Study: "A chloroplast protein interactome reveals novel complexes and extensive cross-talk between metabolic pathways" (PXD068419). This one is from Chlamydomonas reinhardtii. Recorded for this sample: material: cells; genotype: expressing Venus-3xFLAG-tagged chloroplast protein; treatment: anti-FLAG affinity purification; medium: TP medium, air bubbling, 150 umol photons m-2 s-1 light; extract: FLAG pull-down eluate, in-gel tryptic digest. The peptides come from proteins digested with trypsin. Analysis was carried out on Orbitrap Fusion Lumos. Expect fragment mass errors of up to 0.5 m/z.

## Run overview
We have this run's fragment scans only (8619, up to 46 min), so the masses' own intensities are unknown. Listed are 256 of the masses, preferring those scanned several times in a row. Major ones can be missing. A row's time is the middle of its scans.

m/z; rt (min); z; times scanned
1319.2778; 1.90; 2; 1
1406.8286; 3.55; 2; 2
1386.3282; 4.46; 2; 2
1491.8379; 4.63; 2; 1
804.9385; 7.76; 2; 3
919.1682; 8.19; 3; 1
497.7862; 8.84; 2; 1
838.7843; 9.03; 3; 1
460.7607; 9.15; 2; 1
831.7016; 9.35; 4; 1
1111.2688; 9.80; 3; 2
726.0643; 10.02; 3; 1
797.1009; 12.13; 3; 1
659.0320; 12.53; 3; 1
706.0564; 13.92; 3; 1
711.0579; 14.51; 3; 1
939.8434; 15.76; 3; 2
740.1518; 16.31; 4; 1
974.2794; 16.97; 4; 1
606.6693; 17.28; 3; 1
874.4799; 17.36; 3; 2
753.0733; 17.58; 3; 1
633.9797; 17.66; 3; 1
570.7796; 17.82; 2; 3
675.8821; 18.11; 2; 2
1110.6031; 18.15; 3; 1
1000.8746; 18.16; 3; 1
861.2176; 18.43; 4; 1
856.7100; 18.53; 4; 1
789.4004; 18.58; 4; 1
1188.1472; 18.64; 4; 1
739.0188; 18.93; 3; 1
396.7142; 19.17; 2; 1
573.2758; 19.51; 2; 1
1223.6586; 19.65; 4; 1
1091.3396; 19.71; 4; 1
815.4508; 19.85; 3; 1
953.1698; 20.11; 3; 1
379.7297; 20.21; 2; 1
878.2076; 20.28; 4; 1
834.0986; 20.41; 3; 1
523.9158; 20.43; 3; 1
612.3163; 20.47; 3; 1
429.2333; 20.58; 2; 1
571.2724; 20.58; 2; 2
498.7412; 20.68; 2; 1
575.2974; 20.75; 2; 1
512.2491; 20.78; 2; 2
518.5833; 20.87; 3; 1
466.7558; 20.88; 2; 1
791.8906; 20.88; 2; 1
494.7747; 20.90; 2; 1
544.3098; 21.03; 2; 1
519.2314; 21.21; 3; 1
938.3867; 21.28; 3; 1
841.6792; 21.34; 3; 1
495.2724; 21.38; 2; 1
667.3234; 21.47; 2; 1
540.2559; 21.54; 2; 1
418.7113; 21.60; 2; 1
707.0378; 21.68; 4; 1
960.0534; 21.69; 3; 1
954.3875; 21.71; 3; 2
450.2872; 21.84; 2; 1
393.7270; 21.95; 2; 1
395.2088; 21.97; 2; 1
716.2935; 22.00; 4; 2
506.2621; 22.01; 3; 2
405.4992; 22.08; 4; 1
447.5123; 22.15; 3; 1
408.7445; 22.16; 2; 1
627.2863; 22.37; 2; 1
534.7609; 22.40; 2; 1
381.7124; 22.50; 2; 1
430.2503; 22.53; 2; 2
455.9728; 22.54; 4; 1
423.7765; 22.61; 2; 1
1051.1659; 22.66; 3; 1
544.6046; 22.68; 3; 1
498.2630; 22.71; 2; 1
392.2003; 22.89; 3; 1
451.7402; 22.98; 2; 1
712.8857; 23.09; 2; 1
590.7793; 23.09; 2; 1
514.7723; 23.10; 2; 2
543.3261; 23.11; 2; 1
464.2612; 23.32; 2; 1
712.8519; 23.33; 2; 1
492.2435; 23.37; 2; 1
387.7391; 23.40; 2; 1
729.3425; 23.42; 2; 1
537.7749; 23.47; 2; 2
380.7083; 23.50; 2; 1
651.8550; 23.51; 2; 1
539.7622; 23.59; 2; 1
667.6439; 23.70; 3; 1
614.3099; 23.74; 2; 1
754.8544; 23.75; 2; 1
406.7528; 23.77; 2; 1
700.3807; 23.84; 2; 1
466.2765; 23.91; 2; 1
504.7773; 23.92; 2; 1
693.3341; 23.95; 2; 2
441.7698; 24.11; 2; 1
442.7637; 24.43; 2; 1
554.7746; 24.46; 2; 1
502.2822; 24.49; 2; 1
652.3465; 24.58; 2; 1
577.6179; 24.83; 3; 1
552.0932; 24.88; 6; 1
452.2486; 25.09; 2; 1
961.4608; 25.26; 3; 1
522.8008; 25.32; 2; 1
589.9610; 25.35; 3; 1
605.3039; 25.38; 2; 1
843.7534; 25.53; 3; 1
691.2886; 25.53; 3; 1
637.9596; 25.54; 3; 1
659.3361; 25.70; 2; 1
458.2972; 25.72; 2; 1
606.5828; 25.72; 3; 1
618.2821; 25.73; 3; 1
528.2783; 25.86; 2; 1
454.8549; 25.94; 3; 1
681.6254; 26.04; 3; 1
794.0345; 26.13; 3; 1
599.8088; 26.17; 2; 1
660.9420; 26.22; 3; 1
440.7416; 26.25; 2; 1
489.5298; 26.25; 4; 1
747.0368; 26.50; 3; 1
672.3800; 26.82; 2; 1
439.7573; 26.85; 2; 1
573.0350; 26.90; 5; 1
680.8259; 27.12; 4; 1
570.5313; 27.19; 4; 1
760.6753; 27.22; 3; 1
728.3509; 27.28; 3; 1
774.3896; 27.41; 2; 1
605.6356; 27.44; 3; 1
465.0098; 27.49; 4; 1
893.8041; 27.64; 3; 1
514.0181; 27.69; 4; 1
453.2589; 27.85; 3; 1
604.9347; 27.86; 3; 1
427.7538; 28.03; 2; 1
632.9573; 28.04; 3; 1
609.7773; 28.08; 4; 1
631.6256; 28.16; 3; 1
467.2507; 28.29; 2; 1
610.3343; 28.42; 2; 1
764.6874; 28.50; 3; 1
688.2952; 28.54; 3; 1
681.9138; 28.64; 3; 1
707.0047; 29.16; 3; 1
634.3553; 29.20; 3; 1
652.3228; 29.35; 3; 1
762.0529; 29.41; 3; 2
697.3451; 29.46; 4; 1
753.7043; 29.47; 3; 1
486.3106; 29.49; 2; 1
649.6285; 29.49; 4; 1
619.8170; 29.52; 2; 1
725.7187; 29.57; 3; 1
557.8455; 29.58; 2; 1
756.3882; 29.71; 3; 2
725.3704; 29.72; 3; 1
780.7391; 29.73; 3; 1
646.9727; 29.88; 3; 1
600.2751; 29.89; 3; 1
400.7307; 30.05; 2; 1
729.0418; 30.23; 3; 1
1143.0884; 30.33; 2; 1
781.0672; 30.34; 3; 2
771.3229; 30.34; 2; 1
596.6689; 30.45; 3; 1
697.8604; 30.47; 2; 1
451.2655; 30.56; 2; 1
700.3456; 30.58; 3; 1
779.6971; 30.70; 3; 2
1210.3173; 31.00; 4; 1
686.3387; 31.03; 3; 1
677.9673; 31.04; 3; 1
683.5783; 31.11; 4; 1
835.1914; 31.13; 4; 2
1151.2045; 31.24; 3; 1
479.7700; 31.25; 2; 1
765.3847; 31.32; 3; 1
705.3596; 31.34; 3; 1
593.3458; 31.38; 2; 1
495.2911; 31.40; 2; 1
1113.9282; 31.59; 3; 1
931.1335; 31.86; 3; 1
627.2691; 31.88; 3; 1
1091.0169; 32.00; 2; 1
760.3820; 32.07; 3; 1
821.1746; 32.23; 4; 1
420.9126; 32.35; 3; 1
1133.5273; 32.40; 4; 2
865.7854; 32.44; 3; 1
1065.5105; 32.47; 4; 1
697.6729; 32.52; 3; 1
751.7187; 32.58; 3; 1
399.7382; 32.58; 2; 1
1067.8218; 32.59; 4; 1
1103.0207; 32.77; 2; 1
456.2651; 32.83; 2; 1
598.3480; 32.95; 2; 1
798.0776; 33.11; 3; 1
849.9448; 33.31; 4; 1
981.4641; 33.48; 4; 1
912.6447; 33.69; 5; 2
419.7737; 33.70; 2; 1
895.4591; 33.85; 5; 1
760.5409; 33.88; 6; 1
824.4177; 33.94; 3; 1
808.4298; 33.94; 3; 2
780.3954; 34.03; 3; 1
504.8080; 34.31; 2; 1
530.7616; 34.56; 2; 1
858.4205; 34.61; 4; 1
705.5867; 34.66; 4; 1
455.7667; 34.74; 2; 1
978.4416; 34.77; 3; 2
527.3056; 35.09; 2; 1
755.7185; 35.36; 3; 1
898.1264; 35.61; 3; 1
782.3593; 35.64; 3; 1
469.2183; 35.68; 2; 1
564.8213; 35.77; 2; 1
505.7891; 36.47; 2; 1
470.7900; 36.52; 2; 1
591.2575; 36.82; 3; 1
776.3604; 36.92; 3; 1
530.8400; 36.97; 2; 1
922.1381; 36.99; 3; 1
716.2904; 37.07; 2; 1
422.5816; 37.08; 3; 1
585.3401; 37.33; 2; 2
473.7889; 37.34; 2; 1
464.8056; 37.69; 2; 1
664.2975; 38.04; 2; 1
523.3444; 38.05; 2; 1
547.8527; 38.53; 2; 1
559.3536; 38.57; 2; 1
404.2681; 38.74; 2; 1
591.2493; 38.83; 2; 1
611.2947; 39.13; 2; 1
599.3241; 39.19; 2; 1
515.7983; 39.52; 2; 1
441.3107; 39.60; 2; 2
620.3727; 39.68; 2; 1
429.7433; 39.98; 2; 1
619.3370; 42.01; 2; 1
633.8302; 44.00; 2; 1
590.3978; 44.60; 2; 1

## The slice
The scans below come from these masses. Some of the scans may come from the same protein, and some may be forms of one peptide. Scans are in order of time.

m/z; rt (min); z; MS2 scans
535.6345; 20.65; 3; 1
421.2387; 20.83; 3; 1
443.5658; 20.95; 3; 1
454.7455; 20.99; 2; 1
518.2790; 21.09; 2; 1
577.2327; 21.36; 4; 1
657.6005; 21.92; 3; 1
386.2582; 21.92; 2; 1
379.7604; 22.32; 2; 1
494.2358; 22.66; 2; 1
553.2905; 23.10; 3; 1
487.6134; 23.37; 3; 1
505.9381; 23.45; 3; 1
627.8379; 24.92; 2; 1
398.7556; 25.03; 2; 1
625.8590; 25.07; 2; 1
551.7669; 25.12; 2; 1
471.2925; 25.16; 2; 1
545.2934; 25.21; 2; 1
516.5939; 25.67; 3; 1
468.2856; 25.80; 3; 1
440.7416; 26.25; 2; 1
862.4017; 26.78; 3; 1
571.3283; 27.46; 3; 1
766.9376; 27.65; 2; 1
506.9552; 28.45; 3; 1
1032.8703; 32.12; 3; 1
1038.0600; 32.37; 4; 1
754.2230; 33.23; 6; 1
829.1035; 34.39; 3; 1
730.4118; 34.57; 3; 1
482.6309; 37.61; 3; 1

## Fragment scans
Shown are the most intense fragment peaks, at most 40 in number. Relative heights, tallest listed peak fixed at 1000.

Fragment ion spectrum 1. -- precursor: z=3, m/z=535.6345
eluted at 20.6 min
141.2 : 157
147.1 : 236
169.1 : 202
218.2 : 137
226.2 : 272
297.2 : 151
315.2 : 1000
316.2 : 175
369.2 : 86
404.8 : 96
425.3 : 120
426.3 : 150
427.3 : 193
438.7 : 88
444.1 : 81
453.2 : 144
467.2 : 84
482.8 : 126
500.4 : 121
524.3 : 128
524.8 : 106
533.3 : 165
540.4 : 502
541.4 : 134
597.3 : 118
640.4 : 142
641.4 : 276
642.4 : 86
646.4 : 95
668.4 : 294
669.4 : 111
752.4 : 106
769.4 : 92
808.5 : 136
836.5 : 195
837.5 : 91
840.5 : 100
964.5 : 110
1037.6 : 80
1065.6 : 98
Labelled peaks: {"147.1": "y(1) +K", "218.2": "y(2) +A", "315.2": "y(3) +P", "540.4": "y(5) +PQ", "641.4": "y(6) +T", "769.4": "y(7) +Q", "840.5": "y(8) +A", "500.4": "b(5)", "597.3": "b(6) +P", "668.4": "b(7) +A", "836.5": "b(9) +PA", "964.5": "b(10) +Q", "482.8": "b(10)^2+", "1065.6": "b(11) +T", "533.3": "b(11)^2+", "297.2": "y(3)-18", "425.3": "y(4)-18", "426.3": "y(4)-17", "752.4": "y(7)-17", "524.3": "b(11)-18^2+", "640.4": "a(7)", "541.4": "y(5) isotope", "642.4": "y(6) isotope", "669.4": "b(7) isotope", "837.5": "b(9) isotope"}
Sequence: AGSKRPAPAQTPQPAK (confident)
From: Nucleoplasmin-like domain-containing protein (CHLRE_12g551050v5, A0A2K3D658)

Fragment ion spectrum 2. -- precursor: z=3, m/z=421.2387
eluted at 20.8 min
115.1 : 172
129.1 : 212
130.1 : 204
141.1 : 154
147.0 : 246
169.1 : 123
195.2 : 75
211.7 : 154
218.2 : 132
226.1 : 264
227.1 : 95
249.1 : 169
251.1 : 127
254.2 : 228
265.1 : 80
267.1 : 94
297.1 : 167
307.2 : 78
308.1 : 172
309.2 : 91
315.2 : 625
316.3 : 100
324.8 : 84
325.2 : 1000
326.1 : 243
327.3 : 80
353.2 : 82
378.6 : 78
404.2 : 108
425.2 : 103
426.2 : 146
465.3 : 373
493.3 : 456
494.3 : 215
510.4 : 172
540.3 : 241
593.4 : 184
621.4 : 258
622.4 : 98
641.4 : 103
Relative to scan 1, this peptide measures about 343.19 Da lighter. Recurring here: that scan's y(1), y(2), y(3), y(5) and y(6). Shifted by that mass: scan 1's b(6) to 254.2 (b(2) here), b(7) to 325.2 (b(3) here), b(9) to 493.3 (b(5) here), b(10) to 621.4 (b(6) here).
Labelled peaks: {"147.0": "y(1) +K", "218.2": "y(2) +A", "315.2": "y(3) +P", "540.3": "y(5) +PQ", "641.4": "y(6) +T", "254.2": "b(2) +RP", "325.2": "b(3) +A", "211.7": "b(4)^2+ +P", "493.3": "b(5) +A", "621.4": "b(6) +Q", "426.2": "y(4)-17", "307.2": "b(3)-18", "226.1": "a(2)", "129.1": "a(1) or y(1)-18", "297.1": "a(3) or y(3)-18", "465.3": "b(9)-18^2+ or a(5)", "622.4": "b(6) isotope"}
Sequence: RPAPAQTPQPAK (confident)
From: Nucleoplasmin-like domain-containing protein (CHLRE_12g551050v5, A0A2K3D658)

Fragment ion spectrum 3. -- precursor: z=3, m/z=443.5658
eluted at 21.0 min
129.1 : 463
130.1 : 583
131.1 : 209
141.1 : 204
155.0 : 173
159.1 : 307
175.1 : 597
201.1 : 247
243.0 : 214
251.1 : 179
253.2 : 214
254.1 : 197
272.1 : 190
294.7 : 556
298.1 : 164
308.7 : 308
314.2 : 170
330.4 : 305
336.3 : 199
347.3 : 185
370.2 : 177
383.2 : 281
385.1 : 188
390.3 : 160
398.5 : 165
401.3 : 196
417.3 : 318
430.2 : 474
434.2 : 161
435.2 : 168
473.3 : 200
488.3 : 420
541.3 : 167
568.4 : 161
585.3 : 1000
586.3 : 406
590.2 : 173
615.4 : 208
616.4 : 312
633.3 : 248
Labelled peaks: {"175.1": "y(1) +R", "417.3": "y(3) +NK", "488.3": "y(4) +A", "585.3": "y(5) +P", "430.2": "b(4)", "616.4": "b(5) +W", "308.7": "b(5)^2+", "141.1": "b(2)-18", "586.3": "y(5) isotope"}
Sequence: SARDWQPANKR (confident)
From: Ribulose bisphosphate carboxylase small subunit, chloroplastic 2 (RBCS2, P08475)

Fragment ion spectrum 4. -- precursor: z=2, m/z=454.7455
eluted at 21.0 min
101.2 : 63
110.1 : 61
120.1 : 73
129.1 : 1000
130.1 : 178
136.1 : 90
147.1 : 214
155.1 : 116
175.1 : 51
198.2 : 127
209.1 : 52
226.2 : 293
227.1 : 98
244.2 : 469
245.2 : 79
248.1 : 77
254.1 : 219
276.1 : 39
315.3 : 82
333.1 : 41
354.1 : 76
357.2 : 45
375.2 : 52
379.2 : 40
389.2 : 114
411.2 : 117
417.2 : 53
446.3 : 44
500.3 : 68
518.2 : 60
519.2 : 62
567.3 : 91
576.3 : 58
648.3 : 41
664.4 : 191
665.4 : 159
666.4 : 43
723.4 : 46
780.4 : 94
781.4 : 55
Labelled peaks: {"147.1": "y(1) +K", "244.2": "y(2) +P", "315.3": "y(3) +A", "723.4": "y(7)", "780.4": "y(8) +G", "254.1": "b(5)^2+", "665.4": "b(7) +SA", "129.1": "y(1)-18", "226.2": "y(2)-18", "576.3": "b(6)-18", "648.3": "b(7)-17", "101.2": "a(1)", "120.1": "immonium F", "666.4": "b(7) isotope", "781.4": "y(8) isotope"}
Sequence: KGSSFSAPK (confident)
From: 38 kDa ribosome-associated protein (Rap38, Q6Y682)

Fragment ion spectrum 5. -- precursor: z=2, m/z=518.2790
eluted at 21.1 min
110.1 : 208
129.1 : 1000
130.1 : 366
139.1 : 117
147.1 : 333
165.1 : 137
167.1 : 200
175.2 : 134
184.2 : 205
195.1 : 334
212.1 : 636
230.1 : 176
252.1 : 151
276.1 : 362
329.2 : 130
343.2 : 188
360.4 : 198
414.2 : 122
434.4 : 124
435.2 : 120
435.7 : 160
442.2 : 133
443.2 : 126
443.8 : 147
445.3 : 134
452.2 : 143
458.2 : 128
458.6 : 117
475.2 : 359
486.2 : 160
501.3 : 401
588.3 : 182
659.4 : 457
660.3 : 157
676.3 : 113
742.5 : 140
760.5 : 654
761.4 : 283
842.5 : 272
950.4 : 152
Labelled peaks: {"147.1": "y(1) +K", "360.4": "y(3) +NV", "475.2": "y(4) +D", "588.3": "y(5) +I", "659.4": "y(6) +A", "760.5": "y(7) +T", "276.1": "b(2) +M(ox)K", "676.3": "b(6)", "129.1": "y(1)-18", "343.2": "y(3)-17", "445.3": "b(8)^2+ or y(8)^2+", "660.3": "y(6) isotope", "761.4": "y(7) isotope"}
Sequence: M(ox)KTAIDNVK (confident)
From: FAS1 domain-containing protein (CHLRE_09g394200v5, A0A2K3DDA0)

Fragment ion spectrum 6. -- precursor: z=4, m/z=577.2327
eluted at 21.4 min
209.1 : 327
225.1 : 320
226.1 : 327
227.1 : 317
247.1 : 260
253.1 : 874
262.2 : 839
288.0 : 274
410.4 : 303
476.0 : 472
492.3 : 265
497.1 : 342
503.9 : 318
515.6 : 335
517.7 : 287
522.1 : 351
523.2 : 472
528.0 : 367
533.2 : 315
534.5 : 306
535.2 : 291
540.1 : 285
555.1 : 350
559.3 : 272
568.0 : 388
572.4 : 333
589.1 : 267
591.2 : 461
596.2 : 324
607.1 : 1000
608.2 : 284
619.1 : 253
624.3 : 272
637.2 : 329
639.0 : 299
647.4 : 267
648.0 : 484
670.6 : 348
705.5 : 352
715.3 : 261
Labelled peaks: no assignments
Sequence: unassigned

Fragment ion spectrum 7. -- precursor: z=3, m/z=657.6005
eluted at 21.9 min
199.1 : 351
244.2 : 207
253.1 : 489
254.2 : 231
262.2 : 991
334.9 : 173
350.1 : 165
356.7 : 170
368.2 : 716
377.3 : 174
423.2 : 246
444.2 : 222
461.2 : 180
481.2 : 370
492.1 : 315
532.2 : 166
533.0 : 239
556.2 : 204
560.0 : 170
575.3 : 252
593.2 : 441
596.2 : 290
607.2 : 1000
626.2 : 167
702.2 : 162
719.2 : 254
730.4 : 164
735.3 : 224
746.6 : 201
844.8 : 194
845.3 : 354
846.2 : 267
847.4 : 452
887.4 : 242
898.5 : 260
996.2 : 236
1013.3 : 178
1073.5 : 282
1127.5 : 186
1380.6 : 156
Labelled peaks: {"262.2": "y(2) +SR", "377.3": "y(7)^2+", "996.2": "y(10) +GEG", "556.2": "y(11)^2+ +D", "444.2": "b(5)", "702.2": "b(16)^2+", "898.5": "b(20)^2+", "244.2": "y(2)-18", "607.2": "y(6)-17", "1013.3": "b(12)-18", "735.3": "y(15)^2+ or y(7)-18"}
Sequence: AVSGEGDADGDGEGEGGM(ox)TSR with an M+1 precursor (possible)
From: RRM domain-containing protein (CHLRE_02g104650v5, A0A2K3E2H4), if the peptide is right

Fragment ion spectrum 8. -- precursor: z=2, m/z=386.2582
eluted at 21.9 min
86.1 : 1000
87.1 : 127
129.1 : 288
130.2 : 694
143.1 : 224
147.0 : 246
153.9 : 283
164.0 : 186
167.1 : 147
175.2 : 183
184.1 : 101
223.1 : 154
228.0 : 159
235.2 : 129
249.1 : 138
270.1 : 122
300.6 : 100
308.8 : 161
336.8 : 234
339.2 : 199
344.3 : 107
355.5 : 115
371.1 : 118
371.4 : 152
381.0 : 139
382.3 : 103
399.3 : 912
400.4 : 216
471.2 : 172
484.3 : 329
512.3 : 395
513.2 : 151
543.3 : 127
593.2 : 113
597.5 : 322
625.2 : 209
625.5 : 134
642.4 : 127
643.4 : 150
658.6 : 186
Labelled peaks: no assignments
Sequence: not identified

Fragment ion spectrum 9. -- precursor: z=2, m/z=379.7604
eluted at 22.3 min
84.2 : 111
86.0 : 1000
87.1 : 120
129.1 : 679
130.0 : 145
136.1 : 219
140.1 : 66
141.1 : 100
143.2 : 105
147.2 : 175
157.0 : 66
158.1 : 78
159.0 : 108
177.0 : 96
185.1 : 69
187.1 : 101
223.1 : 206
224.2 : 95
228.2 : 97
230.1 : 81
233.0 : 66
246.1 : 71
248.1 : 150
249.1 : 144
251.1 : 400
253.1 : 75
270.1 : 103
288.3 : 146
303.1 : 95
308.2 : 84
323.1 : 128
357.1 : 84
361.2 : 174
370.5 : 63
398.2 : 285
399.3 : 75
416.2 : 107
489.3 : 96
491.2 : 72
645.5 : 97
Labelled peaks: {"147.2": "y(1) +K", "248.1": "y(2) +T", "361.2": "y(3) +L", "489.3": "y(4) +K", "645.5": "y(6) +GV", "270.1": "b(3) +LGV", "398.2": "b(4) +K", "129.1": "y(1)-18", "230.1": "y(2)-18", "253.1": "b(3)-17", "143.2": "a(2)", "399.3": "b(4) isotope"}
Sequence: LGVKLTK (confident)
From: Adenosylhomocysteinase (CHLRE_03g204250v5, A8IXE0)

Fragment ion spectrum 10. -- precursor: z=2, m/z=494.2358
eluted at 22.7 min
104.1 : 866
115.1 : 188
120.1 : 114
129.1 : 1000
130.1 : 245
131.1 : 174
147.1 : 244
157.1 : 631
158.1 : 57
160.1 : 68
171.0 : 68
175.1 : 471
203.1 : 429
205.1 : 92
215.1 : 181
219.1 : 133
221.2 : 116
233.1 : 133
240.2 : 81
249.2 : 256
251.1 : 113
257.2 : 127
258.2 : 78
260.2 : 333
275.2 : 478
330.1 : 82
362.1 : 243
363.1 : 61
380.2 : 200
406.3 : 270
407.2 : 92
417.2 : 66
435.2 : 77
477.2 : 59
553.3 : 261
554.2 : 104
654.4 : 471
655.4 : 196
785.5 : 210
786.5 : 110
Labelled peaks: {"147.1": "y(1) +K", "275.2": "y(2) +K", "406.3": "y(3) +M", "553.3": "y(4) +F", "654.4": "y(5) +T", "785.5": "y(6) +M", "203.1": "b(2) +SD", "435.2": "b(4) +MT", "129.1": "y(1)-18", "257.2": "y(2)-18", "417.2": "b(4)-18", "175.1": "a(2)", "104.1": "immonium M", "120.1": "immonium F", "407.2": "y(3) isotope", "554.2": "y(4) isotope", "655.4": "y(5) isotope", "786.5": "y(6) isotope"}
Sequence: SDMTFMKK (confident)
From: FAS1 domain-containing protein (CHLRE_09g394200v5, A0A2K3DDA0)

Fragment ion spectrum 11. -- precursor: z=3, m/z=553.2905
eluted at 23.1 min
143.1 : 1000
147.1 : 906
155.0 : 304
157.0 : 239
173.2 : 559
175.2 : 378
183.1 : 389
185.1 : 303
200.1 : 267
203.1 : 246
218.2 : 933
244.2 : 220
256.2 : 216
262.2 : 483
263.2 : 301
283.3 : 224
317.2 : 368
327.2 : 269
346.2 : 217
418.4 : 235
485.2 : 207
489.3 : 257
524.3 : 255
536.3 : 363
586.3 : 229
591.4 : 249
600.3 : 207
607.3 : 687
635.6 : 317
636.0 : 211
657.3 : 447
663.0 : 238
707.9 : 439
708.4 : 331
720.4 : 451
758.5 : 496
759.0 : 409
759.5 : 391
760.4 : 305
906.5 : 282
Labelled peaks: {"147.1": "y(1) +K", "218.2": "y(2) +A", "317.2": "y(3) +V", "418.4": "y(4) +T", "489.3": "y(5) +A", "657.3": "y(11)^2+", "707.9": "y(12)^2+ +T", "758.5": "y(13)^2+ +T", "143.1": "b(2) +AA", "244.2": "b(3) +T", "607.3": "b(6) +TDF", "200.1": "y(2)-18", "327.2": "b(4)-18"}
Sequence: AATTDFDRYKATVAK (confident)
From: Large ribosomal subunit protein eL14 domain-containing protein (CHLRE_17g701200v5, A8IQE3)

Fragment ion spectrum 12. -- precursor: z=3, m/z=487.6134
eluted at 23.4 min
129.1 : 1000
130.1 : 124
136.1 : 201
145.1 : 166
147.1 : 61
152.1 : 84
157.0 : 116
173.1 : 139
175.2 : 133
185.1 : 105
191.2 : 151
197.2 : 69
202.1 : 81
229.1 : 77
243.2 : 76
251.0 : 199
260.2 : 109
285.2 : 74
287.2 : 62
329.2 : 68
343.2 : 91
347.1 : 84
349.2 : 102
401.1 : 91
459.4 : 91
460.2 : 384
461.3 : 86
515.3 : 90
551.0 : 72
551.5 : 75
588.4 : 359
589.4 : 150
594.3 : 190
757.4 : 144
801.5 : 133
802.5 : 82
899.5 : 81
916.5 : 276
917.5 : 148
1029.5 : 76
Labelled peaks: {"175.2": "y(1) +R", "347.1": "y(3) +TA", "460.2": "y(4) +L", "588.4": "y(5) +K", "801.5": "y(7) +NV", "401.1": "y(7)^2+", "916.5": "y(8) +D", "1029.5": "y(9) +I", "515.3": "y(9)^2+", "551.0": "y(10)^2+ +A", "260.2": "b(2) +MK", "229.1": "y(2)-17", "329.2": "y(3)-18", "899.5": "y(8)-17", "243.2": "b(2)-17", "343.2": "b(3)-18", "757.4": "b(7)-17", "461.3": "y(4) isotope", "589.4": "y(5) isotope", "802.5": "y(7) isotope", "917.5": "y(8) isotope"}
Sequence: MKTAIDNVKLTAR (confident)
From: FAS1 domain-containing protein (CHLRE_09g394200v5, A0A2K3DDA0)

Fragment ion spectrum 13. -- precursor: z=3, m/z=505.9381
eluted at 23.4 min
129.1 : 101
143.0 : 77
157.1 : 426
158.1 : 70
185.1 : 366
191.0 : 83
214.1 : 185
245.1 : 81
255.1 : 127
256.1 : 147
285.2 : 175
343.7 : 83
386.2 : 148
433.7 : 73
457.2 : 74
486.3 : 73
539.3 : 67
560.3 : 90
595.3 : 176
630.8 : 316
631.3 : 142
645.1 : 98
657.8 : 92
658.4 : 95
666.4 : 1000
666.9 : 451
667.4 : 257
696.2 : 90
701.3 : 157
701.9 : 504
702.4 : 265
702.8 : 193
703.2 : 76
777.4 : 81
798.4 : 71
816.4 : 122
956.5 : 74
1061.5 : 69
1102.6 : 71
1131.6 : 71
Labelled peaks: {"386.2": "y(4)", "457.2": "y(5) +A", "560.3": "y(11)^2+", "595.3": "y(12)^2+ +A", "630.8": "y(13)^2+ +A", "666.4": "y(14)^2+ +A", "701.9": "y(15)^2+ +A", "185.1": "b(2) +LA", "256.1": "b(3) +A", "701.3": "b(7)", "816.4": "b(8) +D", "255.1": "y(2)-17", "1102.6": "a(12)", "157.1": "a(2) or y(1)-18", "657.8": "y(14)-17^2+ or y(14)-18^2+"}
Sequence: LAAAAFRDTAAAGGPR (confident)
From: RRM domain-containing protein (CHLRE_10g462250v5, A0A2K3DBZ4)

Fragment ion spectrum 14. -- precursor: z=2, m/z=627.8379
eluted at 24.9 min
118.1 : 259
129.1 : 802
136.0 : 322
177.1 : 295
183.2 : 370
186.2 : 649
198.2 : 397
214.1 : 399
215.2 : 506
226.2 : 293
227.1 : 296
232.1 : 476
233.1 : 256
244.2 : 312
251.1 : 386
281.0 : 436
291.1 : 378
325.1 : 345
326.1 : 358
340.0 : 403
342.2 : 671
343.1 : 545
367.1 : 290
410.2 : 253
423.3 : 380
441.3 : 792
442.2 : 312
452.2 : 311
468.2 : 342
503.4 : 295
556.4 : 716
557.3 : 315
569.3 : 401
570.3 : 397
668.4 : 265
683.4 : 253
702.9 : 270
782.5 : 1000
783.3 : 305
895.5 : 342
Labelled peaks: no assignments
Sequence: no peptide assigned

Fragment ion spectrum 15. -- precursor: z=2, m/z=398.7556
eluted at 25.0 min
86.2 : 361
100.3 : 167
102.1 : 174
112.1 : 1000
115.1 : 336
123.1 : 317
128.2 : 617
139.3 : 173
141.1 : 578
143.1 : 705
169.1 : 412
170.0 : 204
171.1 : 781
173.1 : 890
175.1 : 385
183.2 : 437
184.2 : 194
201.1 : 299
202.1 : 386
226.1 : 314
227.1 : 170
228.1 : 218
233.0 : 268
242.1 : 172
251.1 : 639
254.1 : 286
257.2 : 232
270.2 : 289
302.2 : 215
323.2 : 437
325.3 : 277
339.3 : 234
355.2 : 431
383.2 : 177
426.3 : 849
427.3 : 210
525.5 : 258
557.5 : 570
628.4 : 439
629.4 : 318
Labelled peaks: {"175.1": "y(1) +R", "171.1": "b(2) +AV", "242.1": "b(3) +A", "355.2": "b(4) +L", "525.5": "b(6) +VA", "254.1": "y(2)-18", "325.3": "y(3)-18", "143.1": "a(2)", "86.2": "immonium L/I"}
Sequence: AVALVAPR (possible)
From: Uncharacterized protein (CHLRE_03g146387v5, A0A2K3DVE6), if the peptide is right

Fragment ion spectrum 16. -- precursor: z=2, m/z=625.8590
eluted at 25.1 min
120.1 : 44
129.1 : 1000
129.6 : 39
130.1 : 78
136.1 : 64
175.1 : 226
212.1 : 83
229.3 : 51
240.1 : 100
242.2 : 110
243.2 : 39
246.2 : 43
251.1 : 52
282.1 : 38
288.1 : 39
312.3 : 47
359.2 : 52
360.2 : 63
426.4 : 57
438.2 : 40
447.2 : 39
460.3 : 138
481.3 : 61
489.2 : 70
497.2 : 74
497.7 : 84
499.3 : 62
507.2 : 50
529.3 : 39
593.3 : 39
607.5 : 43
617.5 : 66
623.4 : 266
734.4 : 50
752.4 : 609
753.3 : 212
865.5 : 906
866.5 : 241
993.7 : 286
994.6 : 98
Labelled peaks: {"175.1": "y(1) +R", "246.2": "y(2) +A", "359.2": "y(3) +L", "460.3": "y(4) +T", "623.4": "y(5) +Y", "312.3": "y(5)^2+", "752.4": "y(6) +E", "865.5": "y(7) +I", "993.7": "y(8) +K", "497.7": "y(8)^2+", "499.3": "b(5)", "734.4": "y(6)-18", "240.1": "b(3)-18", "481.3": "b(5)-18", "136.1": "immonium Y", "753.3": "y(6) isotope", "866.5": "y(7) isotope", "994.6": "y(8) isotope"}
Sequence: GSIKIEYTLAR (confident)
From: isocitrate lyase (CHLRE_06g282800v5, A8J244)

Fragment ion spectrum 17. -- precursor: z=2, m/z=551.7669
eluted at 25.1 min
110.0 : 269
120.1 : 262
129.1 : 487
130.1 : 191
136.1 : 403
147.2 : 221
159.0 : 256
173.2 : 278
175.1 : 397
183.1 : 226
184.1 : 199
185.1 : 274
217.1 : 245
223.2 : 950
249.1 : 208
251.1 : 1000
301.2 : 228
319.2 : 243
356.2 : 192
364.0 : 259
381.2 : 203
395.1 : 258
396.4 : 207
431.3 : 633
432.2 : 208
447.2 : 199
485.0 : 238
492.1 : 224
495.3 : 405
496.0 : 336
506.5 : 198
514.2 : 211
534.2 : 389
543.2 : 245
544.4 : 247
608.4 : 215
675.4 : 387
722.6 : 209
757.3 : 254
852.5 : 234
Labelled peaks: {"147.2": "y(1) +K", "381.2": "y(3) +SM(ox)", "852.5": "y(8)", "251.1": "b(2) +SY", "129.1": "y(1)-18", "223.2": "a(2)", "495.3": "y(5) or b(4)", "608.4": "y(6) or b(5)", "136.1": "immonium Y"}
Sequence: SYIMLGGSM(ox)K (confident)
From: CHRD domain-containing protein (CHLRE_12g533150v5, A8IVS3)

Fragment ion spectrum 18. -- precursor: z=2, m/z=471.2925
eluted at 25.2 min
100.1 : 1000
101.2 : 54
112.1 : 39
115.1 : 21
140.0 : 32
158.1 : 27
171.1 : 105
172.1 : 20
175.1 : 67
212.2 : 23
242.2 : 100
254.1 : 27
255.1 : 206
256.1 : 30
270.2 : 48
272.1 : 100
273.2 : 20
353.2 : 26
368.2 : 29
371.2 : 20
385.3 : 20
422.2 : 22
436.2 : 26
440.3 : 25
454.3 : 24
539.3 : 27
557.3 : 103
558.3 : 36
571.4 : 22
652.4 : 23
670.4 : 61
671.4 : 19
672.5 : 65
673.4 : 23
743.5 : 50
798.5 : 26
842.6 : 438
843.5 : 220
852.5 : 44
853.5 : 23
Labelled peaks: {"175.1": "y(1) +R", "672.5": "y(5)", "842.6": "y(7) +AV", "171.1": "b(2) +VA", "270.2": "b(3) +V", "440.3": "b(4) +K(ac)", "539.3": "b(5) +V", "652.4": "b(6) +I", "158.1": "y(1)-17", "272.1": "y(2)-18", "422.2": "b(4)-18", "242.2": "a(3)", "673.4": "y(5) isotope", "843.5": "y(7) isotope"}
Sequence: VAVK(ac)VIDR (probable)
From: non-specific serine/threonine protein kinase (CHLRE_13g570250v5, A0A2K3CZQ7)

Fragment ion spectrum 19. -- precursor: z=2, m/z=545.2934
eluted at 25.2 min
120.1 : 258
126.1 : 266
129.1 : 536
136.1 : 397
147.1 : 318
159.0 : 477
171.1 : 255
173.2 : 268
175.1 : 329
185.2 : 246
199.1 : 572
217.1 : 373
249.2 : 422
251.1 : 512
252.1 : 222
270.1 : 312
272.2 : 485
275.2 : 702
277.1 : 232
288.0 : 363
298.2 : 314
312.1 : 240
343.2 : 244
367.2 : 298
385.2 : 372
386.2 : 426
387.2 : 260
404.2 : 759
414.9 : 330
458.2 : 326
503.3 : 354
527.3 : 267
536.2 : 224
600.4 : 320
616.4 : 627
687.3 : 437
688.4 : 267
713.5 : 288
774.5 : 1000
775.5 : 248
Labelled peaks: {"147.1": "y(1) +K", "275.2": "y(3) +GA", "404.2": "y(4) +E", "503.3": "y(5) +V", "616.4": "y(6) +L", "687.3": "y(7) +A", "774.5": "y(8) +S", "217.1": "b(2) +ES", "199.1": "b(2)-18", "298.2": "b(3)-18", "385.2": "b(4)-18", "288.0": "a(3)", "536.2": "p-18^2+", "775.5": "y(8) isotope"}
Sequence: ESVSALVEGAK (confident)
From: Ribosomal protein (CHLRE_02g101350v5, A8I4T2)

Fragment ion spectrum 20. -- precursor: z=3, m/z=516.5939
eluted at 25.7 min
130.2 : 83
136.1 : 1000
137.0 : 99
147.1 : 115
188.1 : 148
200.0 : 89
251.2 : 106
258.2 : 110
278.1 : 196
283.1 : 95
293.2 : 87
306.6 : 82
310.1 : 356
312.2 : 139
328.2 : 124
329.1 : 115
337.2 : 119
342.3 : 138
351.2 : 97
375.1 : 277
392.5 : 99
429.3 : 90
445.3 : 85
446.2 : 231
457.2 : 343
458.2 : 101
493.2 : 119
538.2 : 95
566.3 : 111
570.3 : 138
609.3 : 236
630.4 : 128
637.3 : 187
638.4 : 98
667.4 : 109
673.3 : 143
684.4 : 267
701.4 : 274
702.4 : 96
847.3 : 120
Labelled peaks: {"147.1": "y(1) +K", "310.1": "y(2) +Y", "457.2": "y(3) +F", "570.3": "y(4) +L", "684.4": "y(5) +N", "493.2": "y(12)^3+", "375.1": "b(3) +AM(ox)R", "188.1": "b(3)^2+", "446.2": "b(4) +A", "630.4": "b(6) +PS", "351.2": "b(7)^2+ +A", "342.3": "b(7)-18^2+", "701.4": "b(7) or b(12)^2+", "847.3": "y(6) or b(8)-17", "136.1": "immonium Y", "458.2": "y(3) isotope"}
Sequence: AM(ox)RAPSAYNLFYK (confident)
From: HMG box domain-containing protein (CHLRE_16g672300v5, A8J3F0)

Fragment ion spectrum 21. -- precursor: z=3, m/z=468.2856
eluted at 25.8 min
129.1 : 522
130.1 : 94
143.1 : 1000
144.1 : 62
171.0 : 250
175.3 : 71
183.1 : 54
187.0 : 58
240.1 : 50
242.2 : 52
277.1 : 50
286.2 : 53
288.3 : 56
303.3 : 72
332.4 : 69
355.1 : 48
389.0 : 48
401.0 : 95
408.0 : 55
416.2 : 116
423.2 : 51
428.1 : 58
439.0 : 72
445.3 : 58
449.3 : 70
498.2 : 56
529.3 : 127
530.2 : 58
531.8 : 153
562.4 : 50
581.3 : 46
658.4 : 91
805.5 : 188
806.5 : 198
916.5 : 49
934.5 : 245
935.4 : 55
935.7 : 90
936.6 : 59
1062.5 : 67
Labelled peaks: {"303.3": "y(2) +RK", "416.2": "y(3) +I", "529.3": "y(4) +L", "658.4": "y(5) +E", "805.5": "y(6) +F", "934.5": "y(7) +E", "1062.5": "y(8) +K", "531.8": "y(8)^2+", "171.0": "b(2) +GL", "242.2": "b(3) +A", "129.1": "y(1)-18", "286.2": "y(2)-17", "916.5": "y(7)-18", "143.1": "a(2)", "530.2": "y(4) isotope", "935.4": "y(7) isotope"}
Sequence: GLAVKEFELIRK (confident)
From: Uncharacterized protein (CHLRE_01g027000v5, A8HQ81)

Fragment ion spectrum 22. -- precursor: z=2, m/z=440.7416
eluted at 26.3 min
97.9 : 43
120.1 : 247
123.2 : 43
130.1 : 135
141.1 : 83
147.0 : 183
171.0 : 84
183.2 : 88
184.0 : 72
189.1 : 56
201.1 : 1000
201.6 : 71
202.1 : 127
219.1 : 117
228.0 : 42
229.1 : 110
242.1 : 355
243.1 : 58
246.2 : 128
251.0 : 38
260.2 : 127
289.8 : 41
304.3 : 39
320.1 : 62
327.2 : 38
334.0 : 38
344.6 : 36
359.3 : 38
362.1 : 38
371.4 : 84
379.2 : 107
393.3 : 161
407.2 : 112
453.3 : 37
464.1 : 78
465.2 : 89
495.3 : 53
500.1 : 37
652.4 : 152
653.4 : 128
Labelled peaks: {"147.0": "y(1) +K", "246.2": "y(2) +V", "393.3": "y(3) +F", "652.4": "y(6) +STA", "229.1": "b(2) +DL", "130.1": "y(1)-17", "201.1": "a(2)", "120.1": "immonium F"}
Sequence: DLSTAFVK (likely)
From: 38 kDa ribosome-associated protein (Rap38, Q6Y682), if the peptide is right

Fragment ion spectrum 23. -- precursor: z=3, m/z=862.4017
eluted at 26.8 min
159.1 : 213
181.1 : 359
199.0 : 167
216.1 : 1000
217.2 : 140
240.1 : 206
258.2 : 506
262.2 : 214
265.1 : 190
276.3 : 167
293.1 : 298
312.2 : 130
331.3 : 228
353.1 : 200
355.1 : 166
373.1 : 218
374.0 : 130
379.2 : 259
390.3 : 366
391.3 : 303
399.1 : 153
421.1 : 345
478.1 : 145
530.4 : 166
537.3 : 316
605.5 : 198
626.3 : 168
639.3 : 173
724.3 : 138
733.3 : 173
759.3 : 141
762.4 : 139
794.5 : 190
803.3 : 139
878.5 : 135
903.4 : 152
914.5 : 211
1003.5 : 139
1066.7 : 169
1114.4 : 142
Labelled peaks: {"276.3": "y(2) +EK", "390.3": "y(3) +N", "537.3": "y(4) +F", "794.5": "y(6) +AW", "216.1": "b(2) +SQ", "379.2": "b(3) +Y", "258.2": "y(2)-18", "373.1": "y(3)-17", "199.0": "b(2)-17", "159.1": "immonium W"}
Sequence: SQYEQLAEQNRKDAEAWFNEK with an M+1 precursor (likely)
From: Keratin, type I cytoskeletal 10 (KRT10, P13645, Homo sapiens) (or a close relative), a common contaminant, if the peptide is right

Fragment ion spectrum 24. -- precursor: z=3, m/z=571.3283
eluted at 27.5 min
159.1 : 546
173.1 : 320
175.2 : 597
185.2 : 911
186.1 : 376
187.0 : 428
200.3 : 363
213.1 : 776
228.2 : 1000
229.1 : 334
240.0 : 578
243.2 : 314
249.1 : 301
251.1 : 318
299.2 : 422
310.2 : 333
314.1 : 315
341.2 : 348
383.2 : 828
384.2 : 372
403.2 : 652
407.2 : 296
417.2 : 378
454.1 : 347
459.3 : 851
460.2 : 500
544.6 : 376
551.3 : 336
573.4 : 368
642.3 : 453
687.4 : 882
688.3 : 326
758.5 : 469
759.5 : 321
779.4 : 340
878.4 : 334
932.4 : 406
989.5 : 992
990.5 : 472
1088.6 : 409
Labelled peaks: {"932.4": "y(8)", "989.5": "y(9) +G", "1088.6": "y(10) +V", "213.1": "b(2) +LV", "185.2": "a(2)", "990.5": "y(9) isotope"}
Sequence: LVLNIAVGESGDRLQK (probable)
From: Uncharacterized protein (CHLRE_01g027000v5, A8HQ81)

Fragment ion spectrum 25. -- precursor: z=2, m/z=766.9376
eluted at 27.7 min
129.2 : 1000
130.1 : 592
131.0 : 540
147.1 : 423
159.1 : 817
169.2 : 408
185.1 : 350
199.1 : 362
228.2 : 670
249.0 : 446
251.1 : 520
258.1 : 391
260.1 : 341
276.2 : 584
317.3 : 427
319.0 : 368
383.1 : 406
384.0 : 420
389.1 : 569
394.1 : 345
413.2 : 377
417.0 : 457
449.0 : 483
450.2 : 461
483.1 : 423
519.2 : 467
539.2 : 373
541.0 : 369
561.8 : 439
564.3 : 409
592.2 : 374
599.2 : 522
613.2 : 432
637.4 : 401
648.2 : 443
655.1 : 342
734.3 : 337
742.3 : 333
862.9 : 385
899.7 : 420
Labelled peaks: {"147.1": "y(1) +K", "260.1": "y(2) +L", "317.3": "y(3) +G", "899.7": "y(8)", "276.2": "b(2) +KF", "129.2": "y(1)-18", "258.1": "b(2)-18"}
Sequence: KFQETVELQIGLK (confident)
From: Ribosomal protein (CHLRE_02g101350v5, A8I4T2)

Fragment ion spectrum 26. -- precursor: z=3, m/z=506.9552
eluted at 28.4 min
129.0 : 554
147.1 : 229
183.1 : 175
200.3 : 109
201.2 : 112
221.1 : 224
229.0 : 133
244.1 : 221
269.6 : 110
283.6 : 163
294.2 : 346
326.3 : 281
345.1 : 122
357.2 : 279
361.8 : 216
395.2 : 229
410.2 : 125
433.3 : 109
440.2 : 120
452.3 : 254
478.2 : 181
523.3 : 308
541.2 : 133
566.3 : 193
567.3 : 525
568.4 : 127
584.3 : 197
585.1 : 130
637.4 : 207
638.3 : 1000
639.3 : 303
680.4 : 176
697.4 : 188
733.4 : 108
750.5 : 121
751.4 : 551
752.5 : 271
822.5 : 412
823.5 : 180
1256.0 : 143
Labelled peaks: {"147.1": "y(1) +K", "294.2": "y(2) +F", "395.2": "y(3) +T", "523.3": "y(4) +Q", "638.3": "y(5) +D", "751.4": "y(6) +L", "822.5": "y(7) +A", "584.3": "b(5)", "697.4": "b(6) +I", "129.0": "y(1)-18", "733.4": "y(6)-18", "637.4": "y(11)-18^2+", "452.3": "b(4)-17", "566.3": "b(5)-18", "567.3": "b(5)-17", "680.4": "b(6)-17", "750.5": "b(7)-18", "568.4": "b(5)-17 isotope", "639.3": "y(5) isotope", "752.5": "y(6) isotope", "823.5": "y(7) isotope"}
Sequence: QVKLDIALDQTFK (confident)
From: Nucleoplasmin-like domain-containing protein (CHLRE_12g551050v5, A0A2K3D658)

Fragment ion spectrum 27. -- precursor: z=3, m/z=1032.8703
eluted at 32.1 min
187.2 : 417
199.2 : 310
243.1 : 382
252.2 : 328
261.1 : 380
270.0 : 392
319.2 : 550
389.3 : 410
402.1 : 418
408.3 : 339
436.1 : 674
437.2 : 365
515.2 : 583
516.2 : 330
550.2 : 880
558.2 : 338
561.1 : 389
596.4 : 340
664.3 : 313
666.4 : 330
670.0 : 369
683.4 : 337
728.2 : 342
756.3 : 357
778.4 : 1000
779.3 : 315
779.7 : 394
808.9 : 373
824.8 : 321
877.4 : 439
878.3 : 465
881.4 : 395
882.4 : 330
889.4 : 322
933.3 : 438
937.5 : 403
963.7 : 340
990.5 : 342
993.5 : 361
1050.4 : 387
Labelled peaks: {"261.1": "y(3) +GGK", "389.3": "y(5) +GA", "1050.4": "y(27)^2+", "243.1": "y(3)-18"}
Sequence: LARMAQLAAATAAATAAAAAAAAGPSSAAAAN(deam)GAGGK (unlikely) / LARMAQLAAATAAATAAAAAAAAGPSSAAAANGAGGK with an M+1 precursor (unlikely) / TPAPAPAPSQGQPQRARGATAPISQVEGEAR (unlikely)
From: U1-type domain-containing protein (CHLRE_02g088700v5, A0A2K3E139), if the peptide is right

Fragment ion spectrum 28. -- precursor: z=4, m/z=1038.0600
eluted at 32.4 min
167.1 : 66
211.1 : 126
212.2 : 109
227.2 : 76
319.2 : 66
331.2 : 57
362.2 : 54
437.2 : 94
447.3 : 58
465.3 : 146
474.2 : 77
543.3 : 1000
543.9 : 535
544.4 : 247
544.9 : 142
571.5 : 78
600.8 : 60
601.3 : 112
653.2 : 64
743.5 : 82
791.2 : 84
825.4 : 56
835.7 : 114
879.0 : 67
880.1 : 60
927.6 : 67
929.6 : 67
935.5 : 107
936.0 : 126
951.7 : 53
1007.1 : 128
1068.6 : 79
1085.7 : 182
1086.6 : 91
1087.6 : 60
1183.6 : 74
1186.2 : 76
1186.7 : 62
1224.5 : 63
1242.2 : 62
Labelled peaks: {"571.5": "y(5)", "743.5": "y(7) +AT", "1085.7": "y(10) +SRV", "543.3": "y(10)^2+", "935.5": "y(18)^2+", "1186.2": "y(22)^2+", "1242.2": "y(23)^2+ +I", "227.2": "b(2) +II", "465.3": "b(4) +TH", "447.3": "b(4)-18", "437.2": "a(4)", "1086.6": "y(10) isotope"}
Sequence: IITHPNFNGNTLDNDIM(ox)LIKLSSPATLNSRVATVSLPR (probable)
From: Trypsin (P00761, Sus scrofa), a common contaminant

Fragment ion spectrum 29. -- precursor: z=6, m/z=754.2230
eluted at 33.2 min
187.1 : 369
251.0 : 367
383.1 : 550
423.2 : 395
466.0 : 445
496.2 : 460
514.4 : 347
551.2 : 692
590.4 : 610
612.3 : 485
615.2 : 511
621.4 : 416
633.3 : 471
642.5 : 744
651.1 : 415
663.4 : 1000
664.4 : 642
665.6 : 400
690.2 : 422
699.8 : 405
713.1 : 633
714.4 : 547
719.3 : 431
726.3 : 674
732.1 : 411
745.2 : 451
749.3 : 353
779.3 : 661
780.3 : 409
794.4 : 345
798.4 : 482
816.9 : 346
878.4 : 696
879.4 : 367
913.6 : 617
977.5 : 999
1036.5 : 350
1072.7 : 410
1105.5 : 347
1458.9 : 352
Labelled peaks: {"466.0": "y(4)", "719.3": "y(6) +PR", "1105.5": "b(10)", "798.4": "y(7)-18"}
Sequence: RAEALKTGDYFEASERPGAASGSGGPGVGPPRPPAQQGPPRPPPR (unlikely)

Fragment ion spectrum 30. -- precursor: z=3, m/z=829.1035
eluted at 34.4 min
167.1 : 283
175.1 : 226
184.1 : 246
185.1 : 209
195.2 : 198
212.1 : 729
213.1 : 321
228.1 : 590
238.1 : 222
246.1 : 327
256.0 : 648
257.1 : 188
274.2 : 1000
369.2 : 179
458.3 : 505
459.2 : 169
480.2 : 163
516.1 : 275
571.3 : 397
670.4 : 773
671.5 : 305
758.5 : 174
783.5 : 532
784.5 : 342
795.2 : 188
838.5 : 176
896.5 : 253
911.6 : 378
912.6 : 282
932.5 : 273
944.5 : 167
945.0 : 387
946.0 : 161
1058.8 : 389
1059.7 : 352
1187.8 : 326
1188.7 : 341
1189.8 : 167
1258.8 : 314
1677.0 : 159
Labelled peaks: {"175.1": "y(1) +R", "458.3": "y(4) +GLI", "571.3": "y(5) +L", "670.4": "y(6) +V", "783.5": "y(7) +I", "911.6": "y(8) +K", "1058.8": "y(9) +F", "1187.8": "y(10) +E", "1258.8": "y(11) +A", "795.2": "y(14)^2+ +TDN", "838.5": "y(15)^2+ +S", "944.5": "y(17)^2+ +PD", "274.2": "b(3) +DGT", "256.0": "b(3)-18", "369.2": "b(4)-18", "246.1": "a(3)", "459.2": "y(4) isotope", "671.5": "y(6) isotope", "784.5": "y(7) isotope", "912.6": "y(8) isotope"}
Sequence: DGTLPNPDSTDNAEFKIVLGLIR (confident)
From: Adenosylhomocysteinase (CHLRE_03g204250v5, A8IXE0)

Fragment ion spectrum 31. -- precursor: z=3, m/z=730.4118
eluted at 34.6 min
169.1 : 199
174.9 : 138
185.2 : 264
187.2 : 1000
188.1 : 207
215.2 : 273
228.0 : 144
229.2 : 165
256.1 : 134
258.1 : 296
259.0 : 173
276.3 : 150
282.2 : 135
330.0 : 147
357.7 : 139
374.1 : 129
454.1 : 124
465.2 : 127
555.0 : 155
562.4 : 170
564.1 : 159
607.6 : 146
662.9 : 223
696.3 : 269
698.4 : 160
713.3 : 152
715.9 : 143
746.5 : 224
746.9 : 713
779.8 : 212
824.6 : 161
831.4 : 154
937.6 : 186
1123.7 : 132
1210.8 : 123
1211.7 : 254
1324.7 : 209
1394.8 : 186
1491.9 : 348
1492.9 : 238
Labelled peaks: {"276.3": "y(2) +TR", "696.3": "y(6)", "824.6": "y(7) +K", "937.6": "y(8) +L", "1123.7": "y(10) +AD", "562.4": "y(10)^2+", "1394.8": "y(13) +ALS", "1491.9": "y(14) +P", "746.9": "y(14)^2+", "215.2": "b(2) +TL", "698.4": "b(7)", "258.1": "y(2)-18", "187.2": "a(2)", "1492.9": "y(14) isotope"}
Sequence: TLDAALLPALSADLKGYLSTR (confident)
From: Uncharacterized protein (CHLRE_01g011000v5, A8HP90)

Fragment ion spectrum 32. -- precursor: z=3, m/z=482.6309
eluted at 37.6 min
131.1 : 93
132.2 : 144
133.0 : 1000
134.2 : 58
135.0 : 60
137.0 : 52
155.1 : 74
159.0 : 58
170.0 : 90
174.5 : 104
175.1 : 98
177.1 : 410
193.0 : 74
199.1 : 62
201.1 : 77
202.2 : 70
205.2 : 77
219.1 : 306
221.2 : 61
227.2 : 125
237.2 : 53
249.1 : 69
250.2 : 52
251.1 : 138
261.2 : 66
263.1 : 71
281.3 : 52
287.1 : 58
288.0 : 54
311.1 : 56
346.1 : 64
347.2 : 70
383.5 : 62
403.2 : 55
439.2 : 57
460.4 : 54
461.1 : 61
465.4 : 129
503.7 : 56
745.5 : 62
Labelled peaks: no assignments
Sequence: none found

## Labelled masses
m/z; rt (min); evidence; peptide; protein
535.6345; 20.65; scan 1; AGSKRPAPAQTPQPAK; Nucleoplasmin-like domain-containing protein (A0A2K3D658)
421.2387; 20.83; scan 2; RPAPAQTPQPAK; Nucleoplasmin-like domain-containing protein (A0A2K3D658)
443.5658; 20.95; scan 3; SARDWQPANKR; RBCS2
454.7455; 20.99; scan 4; KGSSFSAPK; Rap38
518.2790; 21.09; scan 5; M(ox)KTAIDNVK; FAS1 domain-containing protein (A0A2K3DDA0)
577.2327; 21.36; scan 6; unassigned; -
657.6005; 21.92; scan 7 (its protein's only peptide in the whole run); AVSGEGDADGDGEGEGGM(ox)TSR with an M+1 precursor (only a guess); RRM domain-containing protein (A0A2K3E2H4), if the peptide is right (rests on one peptide)
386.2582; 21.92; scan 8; unassigned; -
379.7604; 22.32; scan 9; LGVKLTK; Adenosylhomocysteinase (A8IXE0)
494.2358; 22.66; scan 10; SDMTFMKK; FAS1 domain-containing protein (A0A2K3DDA0)
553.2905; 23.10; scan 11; AATTDFDRYKATVAK; Large ribosomal subunit protein eL14 domain-containing protein (A8IQE3)
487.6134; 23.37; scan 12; MKTAIDNVKLTAR; FAS1 domain-containing protein (A0A2K3DDA0)
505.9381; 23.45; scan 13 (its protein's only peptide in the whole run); LAAAAFRDTAAAGGPR; RRM domain-containing protein (A0A2K3DBZ4) (rests on one peptide)
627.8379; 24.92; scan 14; unassigned; -
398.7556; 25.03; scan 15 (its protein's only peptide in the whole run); AVALVAPR (uncertain); Uncharacterized protein (A0A2K3DVE6), if the peptide is right (rests on one peptide)
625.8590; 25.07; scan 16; GSIKIEYTLAR; isocitrate lyase (A8J244)
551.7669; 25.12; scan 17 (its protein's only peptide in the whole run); SYIMLGGSM(ox)K; CHRD domain-containing protein (A8IVS3) (rests on one peptide)
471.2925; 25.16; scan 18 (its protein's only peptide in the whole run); VAVK(ac)VIDR; non-specific serine/threonine protein kinase (A0A2K3CZQ7) (rests on one peptide)
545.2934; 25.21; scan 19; ESVSALVEGAK; Ribosomal protein (A8I4T2)
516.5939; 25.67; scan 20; AM(ox)RAPSAYNLFYK; HMG box domain-containing protein (A8J3F0)
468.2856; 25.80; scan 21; GLAVKEFELIRK; Uncharacterized protein (A8HQ81)
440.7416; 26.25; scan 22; DLSTAFVK (uncertain); Rap38, if the peptide is right
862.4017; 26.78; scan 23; SQYEQLAEQNRKDAEAWFNEK with an M+1 precursor (uncertain); KRT10 of Homo sapiens (or a close relative), a contaminant, if the peptide is right
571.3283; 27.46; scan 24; LVLNIAVGESGDRLQK; Uncharacterized protein (A8HQ81)
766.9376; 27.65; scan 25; KFQETVELQIGLK; Ribosomal protein (A8I4T2)
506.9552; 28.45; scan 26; QVKLDIALDQTFK; Nucleoplasmin-like domain-containing protein (A0A2K3D658)
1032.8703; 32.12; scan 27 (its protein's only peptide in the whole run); LARMAQLAAATAAATAAAAAAAAGPSSAAAAN(deam)GAGGK (only a guess); U1-type domain-containing protein (A0A2K3E139), if the peptide is right (rests on one peptide)
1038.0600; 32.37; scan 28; IITHPNFNGNTLDNDIM(ox)LIKLSSPATLNSRVATVSLPR; Trypsin (P00761) of Sus scrofa, a contaminant
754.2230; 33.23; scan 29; RAEALKTGDYFEASERPGAASGSGGPGVGPPRPPAQQGPPRPPPR (only a guess); -
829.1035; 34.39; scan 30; DGTLPNPDSTDNAEFKIVLGLIR; Adenosylhomocysteinase (A8IXE0)
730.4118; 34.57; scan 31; TLDAALLPALSADLKGYLSTR; Uncharacterized protein (A8HP90)
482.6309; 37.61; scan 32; unassigned; -

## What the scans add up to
- Scans 1, 2 and 26: 3 peptides of Nucleoplasmin-like domain-containing protein (CHLRE_12g551050v5, A0A2K3D658). These scans cover residues 68-80 and 238-253 of its 382 residues.
- Scans 5, 10 and 12: 3 peptides of FAS1 domain-containing protein (CHLRE_09g394200v5, A0A2K3DDA0). These scans cover residues 36-43 and 340-352 of its 1496 residues.
- Scans 9 and 30: 2 peptides of Adenosylhomocysteinase (CHLRE_03g204250v5, A8IXE0). These scans cover residues 159-181 and 453-459 of its 483 residues.
- Scans 19 and 25: 2 peptides of Ribosomal protein (CHLRE_02g101350v5, A8I4T2). These scans cover residues 11-21 and 26-38 of its 214 residues.
- Scans 21 and 24: 2 peptides of Uncharacterized protein (CHLRE_01g027000v5, A8HQ81). These scans cover residues 17-32 and 83-94 of its 178 residues.